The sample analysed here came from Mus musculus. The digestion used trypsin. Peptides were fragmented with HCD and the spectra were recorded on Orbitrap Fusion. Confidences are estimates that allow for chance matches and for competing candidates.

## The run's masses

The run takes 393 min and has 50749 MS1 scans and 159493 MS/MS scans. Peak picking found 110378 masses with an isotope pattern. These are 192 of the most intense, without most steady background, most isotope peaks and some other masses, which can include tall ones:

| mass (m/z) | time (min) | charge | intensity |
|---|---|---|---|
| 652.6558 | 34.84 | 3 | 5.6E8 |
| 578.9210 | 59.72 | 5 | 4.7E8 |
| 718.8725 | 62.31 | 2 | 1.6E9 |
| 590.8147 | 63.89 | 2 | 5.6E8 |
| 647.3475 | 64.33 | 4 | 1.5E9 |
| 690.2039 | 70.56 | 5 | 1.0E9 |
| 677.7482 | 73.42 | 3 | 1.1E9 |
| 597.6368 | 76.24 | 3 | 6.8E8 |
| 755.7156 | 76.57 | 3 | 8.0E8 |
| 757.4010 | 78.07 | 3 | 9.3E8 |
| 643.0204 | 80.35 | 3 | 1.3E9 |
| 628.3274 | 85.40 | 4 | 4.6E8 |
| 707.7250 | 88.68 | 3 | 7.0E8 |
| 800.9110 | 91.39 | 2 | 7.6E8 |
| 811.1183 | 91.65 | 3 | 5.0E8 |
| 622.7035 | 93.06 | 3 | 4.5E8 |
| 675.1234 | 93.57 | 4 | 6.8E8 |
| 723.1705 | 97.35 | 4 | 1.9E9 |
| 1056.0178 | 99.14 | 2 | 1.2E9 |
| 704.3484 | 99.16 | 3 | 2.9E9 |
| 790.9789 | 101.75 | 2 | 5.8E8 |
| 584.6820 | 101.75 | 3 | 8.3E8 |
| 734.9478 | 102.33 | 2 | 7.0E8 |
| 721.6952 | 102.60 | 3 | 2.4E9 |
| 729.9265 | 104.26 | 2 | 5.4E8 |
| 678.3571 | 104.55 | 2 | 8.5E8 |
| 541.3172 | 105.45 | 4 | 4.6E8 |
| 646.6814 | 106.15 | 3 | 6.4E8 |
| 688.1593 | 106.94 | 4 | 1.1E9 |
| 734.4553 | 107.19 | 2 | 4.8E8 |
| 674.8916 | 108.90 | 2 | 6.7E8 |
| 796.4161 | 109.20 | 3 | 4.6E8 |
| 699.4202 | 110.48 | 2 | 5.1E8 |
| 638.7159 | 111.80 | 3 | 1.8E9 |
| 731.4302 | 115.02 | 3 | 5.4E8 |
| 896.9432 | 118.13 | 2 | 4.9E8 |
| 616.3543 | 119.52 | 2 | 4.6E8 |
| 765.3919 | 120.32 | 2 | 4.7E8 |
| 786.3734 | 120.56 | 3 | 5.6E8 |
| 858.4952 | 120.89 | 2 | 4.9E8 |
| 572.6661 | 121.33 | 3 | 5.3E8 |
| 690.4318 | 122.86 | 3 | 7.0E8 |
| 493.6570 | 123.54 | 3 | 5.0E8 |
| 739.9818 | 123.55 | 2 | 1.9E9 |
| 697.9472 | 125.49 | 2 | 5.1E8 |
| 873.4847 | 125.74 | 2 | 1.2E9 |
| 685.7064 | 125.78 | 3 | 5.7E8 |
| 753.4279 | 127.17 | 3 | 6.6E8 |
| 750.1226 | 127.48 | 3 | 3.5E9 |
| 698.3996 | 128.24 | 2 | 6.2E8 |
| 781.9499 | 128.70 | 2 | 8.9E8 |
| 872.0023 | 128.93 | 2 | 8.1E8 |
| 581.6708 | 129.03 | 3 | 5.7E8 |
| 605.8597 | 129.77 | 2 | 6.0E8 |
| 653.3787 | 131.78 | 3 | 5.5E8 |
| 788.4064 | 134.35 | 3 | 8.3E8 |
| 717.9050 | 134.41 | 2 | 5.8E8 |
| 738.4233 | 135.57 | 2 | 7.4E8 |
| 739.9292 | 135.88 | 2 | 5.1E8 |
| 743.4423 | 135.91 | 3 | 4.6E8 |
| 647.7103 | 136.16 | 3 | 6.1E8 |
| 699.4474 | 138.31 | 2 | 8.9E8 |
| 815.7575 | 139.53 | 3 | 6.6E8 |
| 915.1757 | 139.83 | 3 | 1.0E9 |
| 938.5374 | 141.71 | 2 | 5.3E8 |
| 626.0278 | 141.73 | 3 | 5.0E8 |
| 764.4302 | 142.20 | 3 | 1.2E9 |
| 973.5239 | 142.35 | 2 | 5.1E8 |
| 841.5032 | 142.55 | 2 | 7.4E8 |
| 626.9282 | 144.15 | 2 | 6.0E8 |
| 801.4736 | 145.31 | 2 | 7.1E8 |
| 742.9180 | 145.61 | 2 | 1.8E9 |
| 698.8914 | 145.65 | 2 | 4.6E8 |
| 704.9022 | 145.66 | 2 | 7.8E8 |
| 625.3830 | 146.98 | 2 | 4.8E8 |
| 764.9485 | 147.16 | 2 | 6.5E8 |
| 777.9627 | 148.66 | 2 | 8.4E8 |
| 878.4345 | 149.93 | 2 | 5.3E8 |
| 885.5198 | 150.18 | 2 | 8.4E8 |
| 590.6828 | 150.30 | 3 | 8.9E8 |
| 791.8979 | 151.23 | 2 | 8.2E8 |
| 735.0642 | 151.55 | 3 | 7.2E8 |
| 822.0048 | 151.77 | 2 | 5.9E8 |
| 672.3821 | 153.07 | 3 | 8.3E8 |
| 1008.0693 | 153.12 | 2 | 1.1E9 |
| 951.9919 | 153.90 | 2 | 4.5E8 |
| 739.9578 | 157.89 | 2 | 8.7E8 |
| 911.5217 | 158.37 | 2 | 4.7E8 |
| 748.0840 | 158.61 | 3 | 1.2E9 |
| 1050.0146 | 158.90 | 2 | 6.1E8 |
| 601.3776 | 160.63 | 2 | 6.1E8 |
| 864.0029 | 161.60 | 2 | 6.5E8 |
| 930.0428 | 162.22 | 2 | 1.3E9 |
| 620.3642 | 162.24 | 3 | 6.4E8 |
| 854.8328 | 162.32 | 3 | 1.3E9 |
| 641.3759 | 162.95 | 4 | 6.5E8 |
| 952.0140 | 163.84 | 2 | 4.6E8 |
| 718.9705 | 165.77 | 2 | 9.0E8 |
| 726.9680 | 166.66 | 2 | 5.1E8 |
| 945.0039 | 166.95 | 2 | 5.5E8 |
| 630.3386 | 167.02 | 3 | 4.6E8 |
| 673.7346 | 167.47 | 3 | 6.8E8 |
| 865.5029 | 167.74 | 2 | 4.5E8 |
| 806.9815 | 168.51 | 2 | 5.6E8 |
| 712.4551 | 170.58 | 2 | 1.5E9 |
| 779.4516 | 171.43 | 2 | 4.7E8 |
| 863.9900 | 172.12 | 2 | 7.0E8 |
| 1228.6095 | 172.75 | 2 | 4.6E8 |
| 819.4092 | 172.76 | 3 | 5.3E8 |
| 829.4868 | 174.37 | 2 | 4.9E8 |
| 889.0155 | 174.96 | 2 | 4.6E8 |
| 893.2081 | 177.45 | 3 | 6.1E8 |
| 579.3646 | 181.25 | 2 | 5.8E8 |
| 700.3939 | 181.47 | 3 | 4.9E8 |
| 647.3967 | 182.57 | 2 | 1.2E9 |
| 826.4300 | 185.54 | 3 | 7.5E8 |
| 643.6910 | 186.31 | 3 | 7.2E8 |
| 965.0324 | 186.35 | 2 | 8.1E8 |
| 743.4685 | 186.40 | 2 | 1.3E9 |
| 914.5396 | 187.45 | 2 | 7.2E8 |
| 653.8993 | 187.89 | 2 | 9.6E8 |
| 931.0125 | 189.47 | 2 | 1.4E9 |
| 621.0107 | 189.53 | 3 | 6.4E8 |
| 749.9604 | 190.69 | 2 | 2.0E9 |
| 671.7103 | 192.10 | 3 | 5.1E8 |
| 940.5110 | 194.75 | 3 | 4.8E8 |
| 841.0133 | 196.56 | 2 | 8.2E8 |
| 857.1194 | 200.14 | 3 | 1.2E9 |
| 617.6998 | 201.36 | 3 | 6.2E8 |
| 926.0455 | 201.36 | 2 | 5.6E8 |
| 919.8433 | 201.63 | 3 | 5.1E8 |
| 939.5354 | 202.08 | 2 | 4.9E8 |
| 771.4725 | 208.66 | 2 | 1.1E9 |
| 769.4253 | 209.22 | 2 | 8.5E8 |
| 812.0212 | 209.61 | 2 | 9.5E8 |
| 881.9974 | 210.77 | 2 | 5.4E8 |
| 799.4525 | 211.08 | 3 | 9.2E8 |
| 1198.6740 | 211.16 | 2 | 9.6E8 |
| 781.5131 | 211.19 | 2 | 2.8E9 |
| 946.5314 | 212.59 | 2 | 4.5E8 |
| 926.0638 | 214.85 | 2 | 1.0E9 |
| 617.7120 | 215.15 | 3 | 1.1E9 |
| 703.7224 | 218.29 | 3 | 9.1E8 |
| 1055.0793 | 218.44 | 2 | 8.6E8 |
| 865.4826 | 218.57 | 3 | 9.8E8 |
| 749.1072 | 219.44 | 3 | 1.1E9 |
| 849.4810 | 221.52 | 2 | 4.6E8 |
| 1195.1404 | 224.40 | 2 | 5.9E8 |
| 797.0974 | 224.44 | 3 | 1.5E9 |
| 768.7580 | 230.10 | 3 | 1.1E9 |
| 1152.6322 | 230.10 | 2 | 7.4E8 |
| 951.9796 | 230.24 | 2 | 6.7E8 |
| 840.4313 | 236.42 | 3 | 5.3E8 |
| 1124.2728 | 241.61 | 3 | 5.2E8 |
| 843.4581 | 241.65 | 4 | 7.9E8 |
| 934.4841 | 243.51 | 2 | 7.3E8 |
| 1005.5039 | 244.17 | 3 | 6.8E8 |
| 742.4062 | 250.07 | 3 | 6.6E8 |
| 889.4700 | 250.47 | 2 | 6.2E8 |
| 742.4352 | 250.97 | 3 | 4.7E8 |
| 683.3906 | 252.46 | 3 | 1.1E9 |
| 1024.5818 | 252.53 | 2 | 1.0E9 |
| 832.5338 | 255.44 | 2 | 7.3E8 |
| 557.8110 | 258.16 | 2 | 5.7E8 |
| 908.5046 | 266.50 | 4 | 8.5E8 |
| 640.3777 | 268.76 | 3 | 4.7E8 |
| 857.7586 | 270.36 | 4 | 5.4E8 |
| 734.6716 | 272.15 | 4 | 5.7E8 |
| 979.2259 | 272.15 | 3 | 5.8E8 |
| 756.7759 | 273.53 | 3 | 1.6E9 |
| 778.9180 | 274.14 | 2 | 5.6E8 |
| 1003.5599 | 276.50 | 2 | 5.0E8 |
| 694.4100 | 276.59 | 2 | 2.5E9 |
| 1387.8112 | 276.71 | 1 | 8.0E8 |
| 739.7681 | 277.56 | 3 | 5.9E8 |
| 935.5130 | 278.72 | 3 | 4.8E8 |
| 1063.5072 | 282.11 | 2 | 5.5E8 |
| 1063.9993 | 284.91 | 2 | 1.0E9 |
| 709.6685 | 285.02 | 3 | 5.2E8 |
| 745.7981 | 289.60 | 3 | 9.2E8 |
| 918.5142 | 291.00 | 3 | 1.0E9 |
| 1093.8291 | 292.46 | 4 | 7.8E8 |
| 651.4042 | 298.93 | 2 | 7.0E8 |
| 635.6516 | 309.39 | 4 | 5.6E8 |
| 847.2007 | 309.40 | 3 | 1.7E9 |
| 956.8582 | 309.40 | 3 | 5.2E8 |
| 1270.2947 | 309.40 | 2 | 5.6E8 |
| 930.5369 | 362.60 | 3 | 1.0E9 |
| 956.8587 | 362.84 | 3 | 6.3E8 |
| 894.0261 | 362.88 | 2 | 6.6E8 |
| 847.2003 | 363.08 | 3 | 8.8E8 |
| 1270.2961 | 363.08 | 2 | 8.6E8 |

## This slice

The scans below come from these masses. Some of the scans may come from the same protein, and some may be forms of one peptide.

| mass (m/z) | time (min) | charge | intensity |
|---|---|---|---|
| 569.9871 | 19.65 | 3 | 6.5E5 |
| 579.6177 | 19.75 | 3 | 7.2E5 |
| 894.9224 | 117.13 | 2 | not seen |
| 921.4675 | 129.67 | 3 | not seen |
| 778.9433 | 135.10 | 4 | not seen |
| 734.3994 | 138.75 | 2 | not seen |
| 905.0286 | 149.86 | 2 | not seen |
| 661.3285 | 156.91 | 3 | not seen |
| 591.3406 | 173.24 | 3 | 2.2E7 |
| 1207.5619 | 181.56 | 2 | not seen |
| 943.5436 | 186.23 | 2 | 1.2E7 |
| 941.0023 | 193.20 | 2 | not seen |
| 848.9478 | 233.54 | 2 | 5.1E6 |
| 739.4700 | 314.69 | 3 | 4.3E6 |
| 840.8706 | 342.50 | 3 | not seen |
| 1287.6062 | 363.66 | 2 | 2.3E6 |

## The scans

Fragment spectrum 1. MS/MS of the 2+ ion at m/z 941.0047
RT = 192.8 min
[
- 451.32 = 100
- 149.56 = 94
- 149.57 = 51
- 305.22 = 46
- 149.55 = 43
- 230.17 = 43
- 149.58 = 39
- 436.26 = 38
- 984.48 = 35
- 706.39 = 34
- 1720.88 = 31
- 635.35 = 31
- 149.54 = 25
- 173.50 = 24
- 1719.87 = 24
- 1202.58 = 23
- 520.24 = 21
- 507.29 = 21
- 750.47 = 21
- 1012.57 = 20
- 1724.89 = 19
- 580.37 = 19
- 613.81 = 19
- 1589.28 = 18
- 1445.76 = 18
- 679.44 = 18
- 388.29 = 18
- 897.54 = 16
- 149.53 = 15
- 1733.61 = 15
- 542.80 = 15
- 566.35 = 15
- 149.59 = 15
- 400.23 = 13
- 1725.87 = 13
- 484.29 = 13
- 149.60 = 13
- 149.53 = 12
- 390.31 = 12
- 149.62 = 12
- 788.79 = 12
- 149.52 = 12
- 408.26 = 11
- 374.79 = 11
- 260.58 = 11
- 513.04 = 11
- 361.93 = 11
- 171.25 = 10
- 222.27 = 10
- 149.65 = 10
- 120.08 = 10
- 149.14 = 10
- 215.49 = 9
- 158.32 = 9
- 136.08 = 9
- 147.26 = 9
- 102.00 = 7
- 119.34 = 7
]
Marked peaks: y1 451.32 | cleaved tag 305.22 | b1 436.26 | b6 984.48 | b4 706.39 | b3 635.35 | b8 1202.58 | b2 507.29 | y4 750.47 | y6 1012.57 | y10 1445.76 | y3 679.44 | y5 897.54 | y2 566.35 | a1 408.26 | imm(F) 120.08 | imm(Y) 136.08
Possible peptides: {"(tmtpro)-MAQAYDFALDK(tmtpro)": "99%"}
Protein: Cleavage stimulation factor subunit 3 (Cstf3, Q99LI7)

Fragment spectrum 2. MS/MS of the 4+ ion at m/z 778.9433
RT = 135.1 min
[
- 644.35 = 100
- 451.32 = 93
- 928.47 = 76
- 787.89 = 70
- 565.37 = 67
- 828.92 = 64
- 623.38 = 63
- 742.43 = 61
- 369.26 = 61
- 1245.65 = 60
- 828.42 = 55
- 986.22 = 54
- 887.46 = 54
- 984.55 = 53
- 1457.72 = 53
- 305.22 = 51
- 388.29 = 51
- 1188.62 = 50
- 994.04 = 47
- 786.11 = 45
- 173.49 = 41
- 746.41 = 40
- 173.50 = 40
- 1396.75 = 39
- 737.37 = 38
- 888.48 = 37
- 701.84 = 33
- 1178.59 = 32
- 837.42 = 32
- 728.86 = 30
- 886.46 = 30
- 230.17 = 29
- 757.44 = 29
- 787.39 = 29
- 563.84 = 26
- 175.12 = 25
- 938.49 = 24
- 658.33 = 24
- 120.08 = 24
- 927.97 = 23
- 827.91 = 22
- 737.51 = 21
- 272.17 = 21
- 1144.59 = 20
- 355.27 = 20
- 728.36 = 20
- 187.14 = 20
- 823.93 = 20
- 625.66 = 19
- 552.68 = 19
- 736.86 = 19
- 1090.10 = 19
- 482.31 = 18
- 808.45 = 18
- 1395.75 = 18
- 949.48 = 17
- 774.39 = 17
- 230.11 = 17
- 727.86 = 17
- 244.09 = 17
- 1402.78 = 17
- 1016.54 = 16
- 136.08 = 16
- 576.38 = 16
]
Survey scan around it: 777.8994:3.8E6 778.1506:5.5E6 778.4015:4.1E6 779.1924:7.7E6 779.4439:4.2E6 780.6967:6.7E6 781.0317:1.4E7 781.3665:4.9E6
Marked peaks: y5 644.35 | b8 3+ 623.38 | b11 3+ 742.43 | b1 2+ 369.26 | y10 1245.65 | y12 1457.72 | cleaved tag 305.22 | y17 2+ 1188.62 | y14 2+ 994.04 | b12 3+ 786.11 | y7 888.48 | y6 757.44 | b4 2+ 563.84 | y1 175.12 | imm(F) 120.08 | b1 737.51 | y2 272.17 | y9 1144.59 | b6 3+ 552.68 | b3 2+ 482.31 | y8 1016.54 | imm(Y) 136.08
Possible peptides: {"(tmtpro)-K(tmtpro)PEYPK(tmtpro)PDTQQMIPFQPR": "99%"}
Protein: Cleavage stimulation factor subunit 3 (Cstf3, Q99LI7)

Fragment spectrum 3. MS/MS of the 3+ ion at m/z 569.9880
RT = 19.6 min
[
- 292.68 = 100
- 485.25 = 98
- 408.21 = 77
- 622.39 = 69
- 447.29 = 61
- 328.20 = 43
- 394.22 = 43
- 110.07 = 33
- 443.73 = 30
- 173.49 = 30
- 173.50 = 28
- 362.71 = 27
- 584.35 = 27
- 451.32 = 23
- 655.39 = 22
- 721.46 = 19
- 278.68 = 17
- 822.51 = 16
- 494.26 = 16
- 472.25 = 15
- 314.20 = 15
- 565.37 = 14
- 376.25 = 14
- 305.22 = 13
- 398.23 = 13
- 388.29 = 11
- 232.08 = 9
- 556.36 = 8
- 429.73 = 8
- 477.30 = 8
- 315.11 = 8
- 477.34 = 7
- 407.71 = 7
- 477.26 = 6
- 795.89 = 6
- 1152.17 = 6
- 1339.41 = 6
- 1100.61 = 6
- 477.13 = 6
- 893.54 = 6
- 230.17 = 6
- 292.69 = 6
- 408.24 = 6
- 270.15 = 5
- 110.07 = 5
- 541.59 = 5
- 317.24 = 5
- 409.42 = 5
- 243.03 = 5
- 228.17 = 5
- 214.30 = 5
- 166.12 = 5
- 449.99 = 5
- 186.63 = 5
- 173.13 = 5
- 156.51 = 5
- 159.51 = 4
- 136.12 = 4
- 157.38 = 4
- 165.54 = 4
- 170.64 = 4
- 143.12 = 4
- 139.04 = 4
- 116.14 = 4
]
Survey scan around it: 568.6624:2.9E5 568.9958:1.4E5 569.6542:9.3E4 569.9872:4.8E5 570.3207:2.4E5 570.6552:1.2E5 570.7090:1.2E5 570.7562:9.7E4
Marked peaks: b3 2+ 292.68 | b7-H2O 2+ 485.25 | b5 2+ 408.21 | y3 622.39 | b2 447.29 | b4 2+ 328.20 | imm(H) 110.07 | b6 2+ 443.73 | b3 584.35 | y1 451.32 | b4 655.39 | y4 721.46 | y5 822.51 | b7 2+ 494.26 | y2 565.37 | b1 376.25 | cleaved tag 305.22 | int. AC(cam) 232.08 | a3 556.36 | y6 893.54
Possible peptides: {"(tmtpro)-AAHAC(cam)ATVGNK(tmtpro)": "99%"}
Protein: Kelch domain-containing protein 2 (Klhdc2, Q4G5Y1)

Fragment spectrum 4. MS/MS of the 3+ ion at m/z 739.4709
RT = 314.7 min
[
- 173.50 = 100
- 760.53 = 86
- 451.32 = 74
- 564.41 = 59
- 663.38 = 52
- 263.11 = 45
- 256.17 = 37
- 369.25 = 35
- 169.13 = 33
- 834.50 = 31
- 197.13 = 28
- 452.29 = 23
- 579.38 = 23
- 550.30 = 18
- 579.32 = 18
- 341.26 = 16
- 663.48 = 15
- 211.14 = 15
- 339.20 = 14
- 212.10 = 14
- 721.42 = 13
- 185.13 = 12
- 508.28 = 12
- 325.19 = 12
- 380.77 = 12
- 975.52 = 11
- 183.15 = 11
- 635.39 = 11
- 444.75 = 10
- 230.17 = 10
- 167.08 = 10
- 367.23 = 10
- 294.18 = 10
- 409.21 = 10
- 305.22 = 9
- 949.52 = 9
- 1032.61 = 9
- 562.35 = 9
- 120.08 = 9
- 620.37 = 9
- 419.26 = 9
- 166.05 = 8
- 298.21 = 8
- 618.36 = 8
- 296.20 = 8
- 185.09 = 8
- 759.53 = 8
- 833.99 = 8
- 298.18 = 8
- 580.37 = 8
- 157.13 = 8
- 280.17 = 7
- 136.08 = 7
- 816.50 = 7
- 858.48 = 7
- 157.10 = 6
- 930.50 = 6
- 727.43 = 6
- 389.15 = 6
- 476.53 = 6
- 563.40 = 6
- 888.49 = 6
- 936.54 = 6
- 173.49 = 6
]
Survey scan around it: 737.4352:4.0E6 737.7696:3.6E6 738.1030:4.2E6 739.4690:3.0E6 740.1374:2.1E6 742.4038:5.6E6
Marked peaks: y4 760.53 | y1 451.32 | y2 564.41 | b3 256.17 | b4 369.25 | int. PDPVVA 579.32 | a4 341.26 | y3 663.48 | b2 185.13 | int. PDPVV 508.28 | y4 2+ 380.77 | int. PVVA 367.23 | int. PDPV 409.21 | cleaved tag 305.22 | int. AII 298.21 | int. PVV 296.20 | int. PSI 298.18 | a2 157.13 | int. PSI-H2O 280.17
Possible peptides: {"LAAIIPDPVVAPSIVPVLK(tmtpro)": "90%"}
Protein: Cleavage stimulation factor subunit 3 (Cstf3, Q99LI7)

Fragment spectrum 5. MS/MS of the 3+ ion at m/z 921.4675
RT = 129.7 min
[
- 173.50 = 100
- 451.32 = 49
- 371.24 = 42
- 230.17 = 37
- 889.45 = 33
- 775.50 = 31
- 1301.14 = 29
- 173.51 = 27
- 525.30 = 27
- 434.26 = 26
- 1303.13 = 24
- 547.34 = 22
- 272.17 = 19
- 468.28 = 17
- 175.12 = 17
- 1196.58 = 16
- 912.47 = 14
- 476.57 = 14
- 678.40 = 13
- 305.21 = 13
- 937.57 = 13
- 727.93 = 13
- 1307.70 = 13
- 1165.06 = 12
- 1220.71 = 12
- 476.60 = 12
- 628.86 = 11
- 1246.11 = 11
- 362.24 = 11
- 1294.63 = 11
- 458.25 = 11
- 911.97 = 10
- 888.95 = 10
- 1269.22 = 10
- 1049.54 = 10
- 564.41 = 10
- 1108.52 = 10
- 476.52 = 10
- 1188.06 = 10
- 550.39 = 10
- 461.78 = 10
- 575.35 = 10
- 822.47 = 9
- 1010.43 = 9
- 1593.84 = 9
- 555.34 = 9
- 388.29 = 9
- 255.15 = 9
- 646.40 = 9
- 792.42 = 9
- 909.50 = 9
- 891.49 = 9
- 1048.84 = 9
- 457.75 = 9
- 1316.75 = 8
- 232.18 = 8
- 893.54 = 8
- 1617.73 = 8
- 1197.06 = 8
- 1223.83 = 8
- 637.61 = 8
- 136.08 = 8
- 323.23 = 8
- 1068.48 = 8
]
Marked peaks: y3 371.24 | b1 434.26 | b2 547.34 | y2 272.17 | y1 175.12 | b15 2+ 1196.58 | cleaved tag 305.21 | y17 2+ 1165.06 | b16 2+ 1246.11 | b17 2+ 1294.63 | y16 2+ 1108.52 | b15-NH3 2+ 1188.06 | b4 822.47 | y2-NH3 255.15 | b5 909.50 | b5-H2O 891.49
Possible peptides: {"(tmtpro)-EIFQSMSNTDEK(tmtpro)EEDVPR": "90%"}
Protein: Nucleolar protein 8 (Nol8, Q3UHX0)

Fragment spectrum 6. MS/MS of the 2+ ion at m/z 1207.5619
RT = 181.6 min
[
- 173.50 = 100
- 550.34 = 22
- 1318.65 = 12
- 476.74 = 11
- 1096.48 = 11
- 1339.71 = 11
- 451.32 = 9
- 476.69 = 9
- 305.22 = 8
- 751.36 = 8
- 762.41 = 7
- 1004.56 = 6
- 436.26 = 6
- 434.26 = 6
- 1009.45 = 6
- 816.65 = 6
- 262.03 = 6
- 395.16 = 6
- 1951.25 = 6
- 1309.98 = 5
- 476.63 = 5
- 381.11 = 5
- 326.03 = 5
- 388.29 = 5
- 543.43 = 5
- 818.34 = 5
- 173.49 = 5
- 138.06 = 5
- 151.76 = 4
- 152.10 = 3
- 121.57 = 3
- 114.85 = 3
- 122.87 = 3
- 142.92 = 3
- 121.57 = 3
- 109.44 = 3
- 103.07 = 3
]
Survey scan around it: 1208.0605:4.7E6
Marked peaks: y4 550.34 | y11 1318.65 | b7 1096.48 | cleaved tag 305.22 | b4 751.36 | y6 762.41 | b1 436.26 | b6 1009.45
Possible peptides: {"(tmtpro)-MAEDEESPGELC(cam)PDVLYR": "90%"}
Protein: Protein misato homolog 1 (Msto1, Q2YDW2)

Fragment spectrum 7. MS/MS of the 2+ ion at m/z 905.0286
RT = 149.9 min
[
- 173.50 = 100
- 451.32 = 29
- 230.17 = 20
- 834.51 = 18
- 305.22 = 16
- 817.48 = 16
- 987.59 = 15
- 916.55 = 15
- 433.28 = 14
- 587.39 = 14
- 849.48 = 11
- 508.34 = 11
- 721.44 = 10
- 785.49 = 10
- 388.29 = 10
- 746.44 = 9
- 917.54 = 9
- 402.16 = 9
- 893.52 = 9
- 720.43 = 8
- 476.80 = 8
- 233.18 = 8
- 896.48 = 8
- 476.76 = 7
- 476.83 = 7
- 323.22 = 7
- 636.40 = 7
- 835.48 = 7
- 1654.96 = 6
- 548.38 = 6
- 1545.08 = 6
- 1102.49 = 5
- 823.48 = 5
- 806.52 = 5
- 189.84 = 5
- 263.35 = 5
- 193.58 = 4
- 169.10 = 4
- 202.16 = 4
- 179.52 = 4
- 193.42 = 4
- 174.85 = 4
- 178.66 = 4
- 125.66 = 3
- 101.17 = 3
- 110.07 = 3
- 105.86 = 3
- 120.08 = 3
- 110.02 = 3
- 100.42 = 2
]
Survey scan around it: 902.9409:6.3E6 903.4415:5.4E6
Marked peaks: y1 451.32 | cleaved tag 305.22 | b5 817.48 | b7 987.59 | b6 916.55 | b1 433.28 | y2 508.34 | b4 746.44 | y5 893.52 | y3 636.40
Possible peptides: {"(tmtpro)-QLEAAVAWQGK(tmtpro)": "99%"}
Protein: Protein misato homolog 1 (Msto1, Q2YDW2)

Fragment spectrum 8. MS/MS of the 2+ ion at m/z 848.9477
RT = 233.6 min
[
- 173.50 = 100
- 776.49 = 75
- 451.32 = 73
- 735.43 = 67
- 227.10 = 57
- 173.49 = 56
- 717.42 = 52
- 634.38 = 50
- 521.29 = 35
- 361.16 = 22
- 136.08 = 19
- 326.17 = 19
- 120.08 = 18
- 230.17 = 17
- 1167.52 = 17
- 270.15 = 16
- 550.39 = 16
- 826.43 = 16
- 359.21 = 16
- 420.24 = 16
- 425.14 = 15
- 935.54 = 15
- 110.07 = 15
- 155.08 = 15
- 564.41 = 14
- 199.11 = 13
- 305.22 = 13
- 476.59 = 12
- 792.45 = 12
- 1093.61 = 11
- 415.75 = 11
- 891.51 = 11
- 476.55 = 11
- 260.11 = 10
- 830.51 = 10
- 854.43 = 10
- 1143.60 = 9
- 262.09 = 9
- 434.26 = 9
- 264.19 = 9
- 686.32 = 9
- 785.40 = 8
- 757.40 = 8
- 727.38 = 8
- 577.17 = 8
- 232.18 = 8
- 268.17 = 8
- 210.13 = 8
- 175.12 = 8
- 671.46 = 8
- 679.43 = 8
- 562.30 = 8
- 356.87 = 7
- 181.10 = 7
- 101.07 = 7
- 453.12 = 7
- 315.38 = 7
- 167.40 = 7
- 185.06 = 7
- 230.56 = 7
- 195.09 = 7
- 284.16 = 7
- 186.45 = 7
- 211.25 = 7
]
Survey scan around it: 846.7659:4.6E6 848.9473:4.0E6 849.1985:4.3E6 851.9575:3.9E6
Marked peaks: no assignments
Possible peptides: no confident match

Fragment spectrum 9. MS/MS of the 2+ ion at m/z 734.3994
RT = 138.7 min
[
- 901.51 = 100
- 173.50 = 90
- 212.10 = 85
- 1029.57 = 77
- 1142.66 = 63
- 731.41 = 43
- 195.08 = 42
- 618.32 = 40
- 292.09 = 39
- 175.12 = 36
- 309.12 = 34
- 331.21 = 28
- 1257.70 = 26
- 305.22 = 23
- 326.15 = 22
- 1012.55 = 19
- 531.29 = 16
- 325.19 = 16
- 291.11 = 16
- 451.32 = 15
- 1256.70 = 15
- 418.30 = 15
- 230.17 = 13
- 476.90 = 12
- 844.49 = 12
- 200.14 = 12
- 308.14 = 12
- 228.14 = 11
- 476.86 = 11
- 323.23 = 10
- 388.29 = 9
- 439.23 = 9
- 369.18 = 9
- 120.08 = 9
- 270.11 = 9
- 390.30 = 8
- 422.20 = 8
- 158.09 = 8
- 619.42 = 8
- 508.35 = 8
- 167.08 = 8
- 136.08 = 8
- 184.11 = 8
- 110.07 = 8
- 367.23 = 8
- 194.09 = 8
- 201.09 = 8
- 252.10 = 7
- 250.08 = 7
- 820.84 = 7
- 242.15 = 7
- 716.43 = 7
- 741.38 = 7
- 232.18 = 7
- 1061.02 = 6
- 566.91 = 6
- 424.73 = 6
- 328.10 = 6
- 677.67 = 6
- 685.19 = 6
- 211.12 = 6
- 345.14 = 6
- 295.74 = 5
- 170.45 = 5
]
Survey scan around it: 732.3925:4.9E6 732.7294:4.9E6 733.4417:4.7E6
Marked peaks: y9 901.51 | b2 212.10 | y10 1029.57 | y11 1142.66 | y7 731.41 | b2-NH3 195.08 | y6 618.32 | y1 175.12 | b3-NH3 309.12 | y3 331.21 | b3 326.15 | y10-NH3 1012.55 | y5 531.29 | int. PNL 325.19 | y12 1256.70 | y8 844.49 | int. NL-CO 200.14 | b3-H2O 308.14 | int. NL 228.14 | b4 439.23 | b4-NH3 422.20 | y1-NH3 158.09 | a2 184.11 | b2-H2O 194.09 | int. AE 201.09 | int. LQ 242.15 | int. SAEG 345.14
Possible peptides: {"NPNLQGLLSAEGVR": "99%"}
Protein: Protein misato homolog 1 (Msto1, Q2YDW2)

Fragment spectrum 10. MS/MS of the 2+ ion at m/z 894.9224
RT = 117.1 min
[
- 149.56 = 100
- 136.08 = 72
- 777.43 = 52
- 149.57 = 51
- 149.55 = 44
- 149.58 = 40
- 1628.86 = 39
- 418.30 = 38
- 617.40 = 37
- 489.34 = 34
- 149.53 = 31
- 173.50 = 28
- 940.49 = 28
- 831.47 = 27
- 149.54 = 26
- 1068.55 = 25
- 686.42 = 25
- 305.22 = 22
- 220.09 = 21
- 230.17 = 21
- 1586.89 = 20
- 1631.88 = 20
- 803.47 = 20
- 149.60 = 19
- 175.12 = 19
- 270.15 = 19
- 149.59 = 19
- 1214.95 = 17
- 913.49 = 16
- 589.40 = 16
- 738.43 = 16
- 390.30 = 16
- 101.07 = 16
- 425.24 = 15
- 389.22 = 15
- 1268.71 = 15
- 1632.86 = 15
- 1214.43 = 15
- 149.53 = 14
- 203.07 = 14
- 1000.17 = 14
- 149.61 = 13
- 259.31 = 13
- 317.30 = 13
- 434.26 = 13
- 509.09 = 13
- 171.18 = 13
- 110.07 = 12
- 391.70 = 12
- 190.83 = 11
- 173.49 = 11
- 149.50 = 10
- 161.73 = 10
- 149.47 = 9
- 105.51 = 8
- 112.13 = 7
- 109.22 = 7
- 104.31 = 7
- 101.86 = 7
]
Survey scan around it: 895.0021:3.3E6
Marked peaks: imm(Y) 136.08 | b4 777.43 | b1 418.30 | b3 617.40 | b2 489.34 | b5 940.49 | b6 1068.55 | cleaved tag 305.22 | y2 220.09 | a3 589.40 | a1 390.30 | imm(Q) 101.07 | y2-NH3 203.07
Possible peptides: {"(tmtpro)-LAQC(cam)YQEGDSLSN": "99%"}
Protein: Protein misato homolog 1 (Msto1, Q2YDW2)

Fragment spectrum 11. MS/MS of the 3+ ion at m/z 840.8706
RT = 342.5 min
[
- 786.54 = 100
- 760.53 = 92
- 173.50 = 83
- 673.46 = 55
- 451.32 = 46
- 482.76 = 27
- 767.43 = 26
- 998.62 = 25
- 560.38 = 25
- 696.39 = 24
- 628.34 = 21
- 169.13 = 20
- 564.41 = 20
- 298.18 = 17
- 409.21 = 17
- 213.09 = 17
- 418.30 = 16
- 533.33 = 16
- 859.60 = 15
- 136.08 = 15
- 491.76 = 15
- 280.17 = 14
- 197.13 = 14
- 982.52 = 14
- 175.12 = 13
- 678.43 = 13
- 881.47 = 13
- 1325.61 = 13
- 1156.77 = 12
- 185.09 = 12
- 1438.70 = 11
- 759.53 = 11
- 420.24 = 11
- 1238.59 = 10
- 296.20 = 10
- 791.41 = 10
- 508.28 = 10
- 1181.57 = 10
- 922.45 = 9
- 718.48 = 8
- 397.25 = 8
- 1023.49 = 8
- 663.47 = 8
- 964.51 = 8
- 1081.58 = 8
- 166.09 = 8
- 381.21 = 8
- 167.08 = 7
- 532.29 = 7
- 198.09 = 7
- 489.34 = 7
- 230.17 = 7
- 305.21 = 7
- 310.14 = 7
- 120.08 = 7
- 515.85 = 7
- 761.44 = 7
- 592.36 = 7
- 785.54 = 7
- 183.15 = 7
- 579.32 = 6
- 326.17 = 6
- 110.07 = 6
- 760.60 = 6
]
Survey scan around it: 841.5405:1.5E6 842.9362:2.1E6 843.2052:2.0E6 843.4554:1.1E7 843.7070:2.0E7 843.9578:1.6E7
Relative to scan 4, this peptide measures about 304.20 Da heavier. The peaks in common include that scan's y1, y2, y3 and y4. Shifted by that mass: scan 4's b2 to 489.34, b3 to 560.38, b4 to 673.46.
Marked peaks: b5 786.54 | y4 760.53 | b4 673.46 | y1 451.32 | b7 998.62 | b3 560.38 | y2 564.41 | int. PSI 298.18 | int. PDPV 409.21 | b1 418.30 | y5 859.60 | int. PSI-H2O 280.17 | y8 1156.77 | int. PVV 296.20 | int. PDPVV 508.28 | int. PSIV 397.25 | y3 663.47 | b2 489.34 | cleaved tag 305.21 | int. PDP 310.14 | int. PDPVVA 579.32 | int. IPD 326.17
Possible peptides: {"(tmtpro)-LAAIIPDPVVAPSIVPVLK(tmtpro)": "99%"}
Protein: Cleavage stimulation factor subunit 3 (Cstf3, Q99LI7)

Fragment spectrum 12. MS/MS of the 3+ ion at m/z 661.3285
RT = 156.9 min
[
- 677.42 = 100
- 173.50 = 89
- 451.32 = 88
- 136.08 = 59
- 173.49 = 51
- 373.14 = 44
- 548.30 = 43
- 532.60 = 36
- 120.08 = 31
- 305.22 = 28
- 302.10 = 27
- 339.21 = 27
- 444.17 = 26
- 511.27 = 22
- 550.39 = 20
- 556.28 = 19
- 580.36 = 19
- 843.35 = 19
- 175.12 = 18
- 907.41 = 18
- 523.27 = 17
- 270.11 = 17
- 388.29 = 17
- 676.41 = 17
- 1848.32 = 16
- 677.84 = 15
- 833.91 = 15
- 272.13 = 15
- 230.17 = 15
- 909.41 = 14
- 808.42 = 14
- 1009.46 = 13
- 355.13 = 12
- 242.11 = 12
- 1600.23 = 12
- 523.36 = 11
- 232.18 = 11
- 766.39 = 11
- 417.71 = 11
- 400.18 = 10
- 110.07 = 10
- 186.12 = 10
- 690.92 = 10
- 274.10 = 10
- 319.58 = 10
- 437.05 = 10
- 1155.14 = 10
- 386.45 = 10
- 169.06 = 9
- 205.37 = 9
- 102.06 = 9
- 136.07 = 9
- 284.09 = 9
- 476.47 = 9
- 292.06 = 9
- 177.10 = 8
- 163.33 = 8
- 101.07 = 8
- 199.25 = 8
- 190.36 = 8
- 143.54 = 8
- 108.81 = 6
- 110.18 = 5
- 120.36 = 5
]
Marked peaks: y3 677.42 | y1 451.32 | imm(Y) 136.08 | b4 373.14 | cleaved tag 305.22 | b3 302.10 | y3 2+ 339.21 | b5 444.17 | y2 580.36 | b9 843.35 | int. AAE 272.13 | b4-H2O 355.13 | int. AAEQ 400.18 | a3 274.10 | b2-H2O 169.06 | a1 102.06 | b3-H2O 284.09 | imm(Q) 101.07
Possible peptides: {"(ac)-SGDAAAEQAAEYVPEK(tmtpro)": "90%"}
Protein: Cleavage stimulation factor subunit 3 (Cstf3, Q99LI7)

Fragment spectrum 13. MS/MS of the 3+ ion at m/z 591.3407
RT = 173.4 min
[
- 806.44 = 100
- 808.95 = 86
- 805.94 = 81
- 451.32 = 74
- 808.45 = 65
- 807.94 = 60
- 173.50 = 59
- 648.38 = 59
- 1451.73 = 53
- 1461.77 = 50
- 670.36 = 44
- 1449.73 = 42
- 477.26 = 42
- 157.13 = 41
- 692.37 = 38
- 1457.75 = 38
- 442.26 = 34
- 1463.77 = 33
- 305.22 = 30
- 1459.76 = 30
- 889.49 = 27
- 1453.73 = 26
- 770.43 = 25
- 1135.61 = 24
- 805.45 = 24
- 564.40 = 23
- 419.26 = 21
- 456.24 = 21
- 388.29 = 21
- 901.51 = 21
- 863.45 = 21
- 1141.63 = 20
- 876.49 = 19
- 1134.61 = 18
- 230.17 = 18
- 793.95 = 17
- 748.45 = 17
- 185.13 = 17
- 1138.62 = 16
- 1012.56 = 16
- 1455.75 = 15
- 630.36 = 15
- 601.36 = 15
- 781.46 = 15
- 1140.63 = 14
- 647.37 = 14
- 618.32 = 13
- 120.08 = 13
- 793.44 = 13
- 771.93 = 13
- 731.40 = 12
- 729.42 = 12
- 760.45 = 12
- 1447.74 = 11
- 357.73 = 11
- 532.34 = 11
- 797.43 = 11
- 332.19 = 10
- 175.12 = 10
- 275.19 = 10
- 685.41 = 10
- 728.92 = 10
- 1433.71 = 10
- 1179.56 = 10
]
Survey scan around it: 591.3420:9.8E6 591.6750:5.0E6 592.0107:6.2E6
Compared with scan 9, the neutral mass is about 304.22 Da heavier. Shared peaks include scan 9's y1, y6, y7 and y9. Moved by the same mass: scan 9's b3 to 630.36.
Marked peaks: cleaved tag 305.22 | b1 419.26 | y9 901.51 | y10-NH3 1012.56 | b3 630.36 | y6 618.32 | y7 731.40 | y1 175.12
Possible peptides: {"(tmtpro)-NPNLQGLLSAEGVR": "90%"}
Protein: Protein misato homolog 1 (Msto1, Q2YDW2)

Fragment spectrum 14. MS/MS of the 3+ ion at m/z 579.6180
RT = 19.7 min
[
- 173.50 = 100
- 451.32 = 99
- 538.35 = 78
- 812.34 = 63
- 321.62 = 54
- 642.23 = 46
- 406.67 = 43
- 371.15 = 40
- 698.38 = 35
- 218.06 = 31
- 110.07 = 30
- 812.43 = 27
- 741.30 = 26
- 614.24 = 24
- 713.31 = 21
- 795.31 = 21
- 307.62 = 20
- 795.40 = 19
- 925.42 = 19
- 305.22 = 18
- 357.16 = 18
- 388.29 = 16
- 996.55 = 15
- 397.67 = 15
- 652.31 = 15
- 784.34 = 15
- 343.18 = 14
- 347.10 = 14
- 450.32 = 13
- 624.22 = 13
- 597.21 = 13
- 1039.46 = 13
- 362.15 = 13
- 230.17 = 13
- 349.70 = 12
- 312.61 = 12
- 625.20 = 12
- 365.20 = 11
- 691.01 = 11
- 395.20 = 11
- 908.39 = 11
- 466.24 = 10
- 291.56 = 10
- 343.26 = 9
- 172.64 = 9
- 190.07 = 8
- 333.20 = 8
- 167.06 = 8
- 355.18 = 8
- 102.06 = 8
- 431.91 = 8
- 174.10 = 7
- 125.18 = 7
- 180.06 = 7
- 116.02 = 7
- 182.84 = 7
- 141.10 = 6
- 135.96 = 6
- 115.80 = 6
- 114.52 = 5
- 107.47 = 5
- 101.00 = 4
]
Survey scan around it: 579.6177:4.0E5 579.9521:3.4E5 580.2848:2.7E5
Marked peaks: y1 451.32 | y2 538.35 | b8 812.34 | b6 2+ 321.62 | b6 642.23 | b8 2+ 406.67 | b7 2+ 371.15 | y3 698.38 | b2 218.06 | imm(H) 110.07 | y4 812.43 | b7 741.30 | a6 614.24 | a7 713.31 | y4-NH3 795.40 | b9 925.42 | cleaved tag 305.22 | y6 996.55 | b8-H2O 2+ 397.67 | a8 784.34 | b3 347.10 | b6-H2O 624.22 | b10 1039.46 | b7-H2O 2+ 362.15 | y3 2+ 349.70 | b6-H2O 2+ 312.61 | int. GHVA 365.20 | int. TGHV 395.20 | a2 190.07 | imm(E) 102.06
Possible peptides: {"C(cam)GETGHVAINC(cam)SK(tmtpro)": "99%"}
Protein: CCHC-type zinc finger nucleic acid binding protein (Cnbp, P53996)

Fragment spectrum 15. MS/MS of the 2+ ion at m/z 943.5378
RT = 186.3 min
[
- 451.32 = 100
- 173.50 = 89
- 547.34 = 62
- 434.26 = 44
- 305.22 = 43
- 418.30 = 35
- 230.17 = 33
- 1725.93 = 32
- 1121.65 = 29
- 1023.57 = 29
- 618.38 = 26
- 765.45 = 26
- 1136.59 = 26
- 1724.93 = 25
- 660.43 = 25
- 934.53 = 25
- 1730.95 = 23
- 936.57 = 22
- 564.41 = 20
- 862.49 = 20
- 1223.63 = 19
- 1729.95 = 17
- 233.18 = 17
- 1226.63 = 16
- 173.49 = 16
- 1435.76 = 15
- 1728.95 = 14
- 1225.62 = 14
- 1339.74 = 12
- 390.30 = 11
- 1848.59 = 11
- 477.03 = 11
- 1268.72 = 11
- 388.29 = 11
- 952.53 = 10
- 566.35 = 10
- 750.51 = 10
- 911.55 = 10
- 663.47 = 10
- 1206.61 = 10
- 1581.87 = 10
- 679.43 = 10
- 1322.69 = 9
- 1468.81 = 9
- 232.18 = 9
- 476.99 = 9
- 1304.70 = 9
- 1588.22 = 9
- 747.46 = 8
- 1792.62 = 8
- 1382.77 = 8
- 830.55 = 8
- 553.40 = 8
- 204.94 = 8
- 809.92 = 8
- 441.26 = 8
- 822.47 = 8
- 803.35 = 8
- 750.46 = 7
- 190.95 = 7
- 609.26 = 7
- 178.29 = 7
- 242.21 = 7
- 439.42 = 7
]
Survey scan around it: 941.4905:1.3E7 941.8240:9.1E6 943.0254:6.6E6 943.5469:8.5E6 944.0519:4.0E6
Marked peaks: y1 451.32 | b2 547.34 | cleaved tag 305.22 | b1 418.30 | y8 1121.65 | b3 618.38 | b4 765.45 | b8 1136.59 | y6 936.57 | y2 564.41 | b9 1223.63 | a1 390.30 | y9 1268.72 | y4 750.51 | y3 663.47 | b9-NH3 1206.61 | b10 1322.69 | y11 1468.81 | b5 822.47
Possible peptides: {"(tmtpro)-LEAFGQGESVLK(tmtpro)": "90%"}
Protein: Protein misato homolog 1 (Msto1, Q2YDW2)

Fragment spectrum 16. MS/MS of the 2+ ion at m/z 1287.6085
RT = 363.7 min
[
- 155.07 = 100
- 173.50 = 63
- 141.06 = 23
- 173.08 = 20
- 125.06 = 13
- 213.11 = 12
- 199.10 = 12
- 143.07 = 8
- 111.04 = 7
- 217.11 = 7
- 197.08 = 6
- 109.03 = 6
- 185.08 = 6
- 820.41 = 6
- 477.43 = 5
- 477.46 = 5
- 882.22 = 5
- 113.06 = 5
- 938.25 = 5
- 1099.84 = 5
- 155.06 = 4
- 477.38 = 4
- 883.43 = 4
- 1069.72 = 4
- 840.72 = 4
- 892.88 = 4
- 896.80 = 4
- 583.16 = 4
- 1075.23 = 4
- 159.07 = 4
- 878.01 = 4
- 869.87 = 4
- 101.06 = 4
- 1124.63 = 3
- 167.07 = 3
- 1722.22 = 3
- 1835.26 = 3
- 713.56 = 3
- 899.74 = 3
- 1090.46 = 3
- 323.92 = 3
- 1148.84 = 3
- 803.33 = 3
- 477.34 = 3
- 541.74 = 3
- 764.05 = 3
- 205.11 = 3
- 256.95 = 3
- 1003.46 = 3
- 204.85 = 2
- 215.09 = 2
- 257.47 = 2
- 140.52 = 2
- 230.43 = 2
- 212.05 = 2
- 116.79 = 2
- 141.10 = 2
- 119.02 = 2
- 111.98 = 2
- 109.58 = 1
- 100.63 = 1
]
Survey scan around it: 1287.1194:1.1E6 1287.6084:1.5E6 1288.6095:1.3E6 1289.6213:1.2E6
Marked peaks: no assignments
Possible peptides: no reliable match

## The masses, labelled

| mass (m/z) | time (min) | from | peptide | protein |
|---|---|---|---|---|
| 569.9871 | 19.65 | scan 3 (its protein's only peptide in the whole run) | (tmtpro)-AAHAC(cam)ATVGNK(tmtpro) | Klhdc2 (rests on one peptide) |
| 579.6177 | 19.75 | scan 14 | C(cam)GETGHVAINC(cam)SK(tmtpro) | Cnbp |
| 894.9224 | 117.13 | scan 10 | (tmtpro)-LAQC(cam)YQEGDSLSN | Msto1 |
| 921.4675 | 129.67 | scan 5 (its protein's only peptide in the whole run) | (tmtpro)-EIFQSMSNTDEK(tmtpro)EEDVPR | Nol8 (rests on one peptide) |
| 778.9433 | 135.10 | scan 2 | (tmtpro)-K(tmtpro)PEYPK(tmtpro)PDTQQMIPFQPR | Cstf3 |
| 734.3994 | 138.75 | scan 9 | NPNLQGLLSAEGVR | Msto1 |
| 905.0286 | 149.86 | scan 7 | (tmtpro)-QLEAAVAWQGK(tmtpro) | Msto1 |
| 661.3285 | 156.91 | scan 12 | (ac)-SGDAAAEQAAEYVPEK(tmtpro) | Cstf3 |
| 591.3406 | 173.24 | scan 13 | (tmtpro)-NPNLQGLLSAEGVR | Msto1 |
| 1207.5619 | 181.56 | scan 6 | (tmtpro)-MAEDEESPGELC(cam)PDVLYR | Msto1 |
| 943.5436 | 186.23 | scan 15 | (tmtpro)-LEAFGQGESVLK(tmtpro) | Msto1 |
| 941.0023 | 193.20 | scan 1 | (tmtpro)-MAQAYDFALDK(tmtpro) | Cstf3 |
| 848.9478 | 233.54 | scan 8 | unassigned | - |
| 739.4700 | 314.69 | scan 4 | LAAIIPDPVVAPSIVPVLK(tmtpro) | Cstf3 |
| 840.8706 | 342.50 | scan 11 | (tmtpro)-LAAIIPDPVVAPSIVPVLK(tmtpro) | Cstf3 |
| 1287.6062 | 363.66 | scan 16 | unassigned | - |

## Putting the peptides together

- Scans 1, 2, 4, 11 and 12: 4 peptides of Cleavage stimulation factor subunit 3 (Cstf3, Q99LI7). These scans cover residues 2-17, 122-132, 554-572 and 578-595 of its 717 residues.
- Scans 6, 7, 9, 10, 13 and 15: 5 peptides of Protein misato homolog 1 (Msto1, Q2YDW2). These scans cover residues 35-52, 90-100, 112-125, 178-189 and 544-556 of its 556 residues.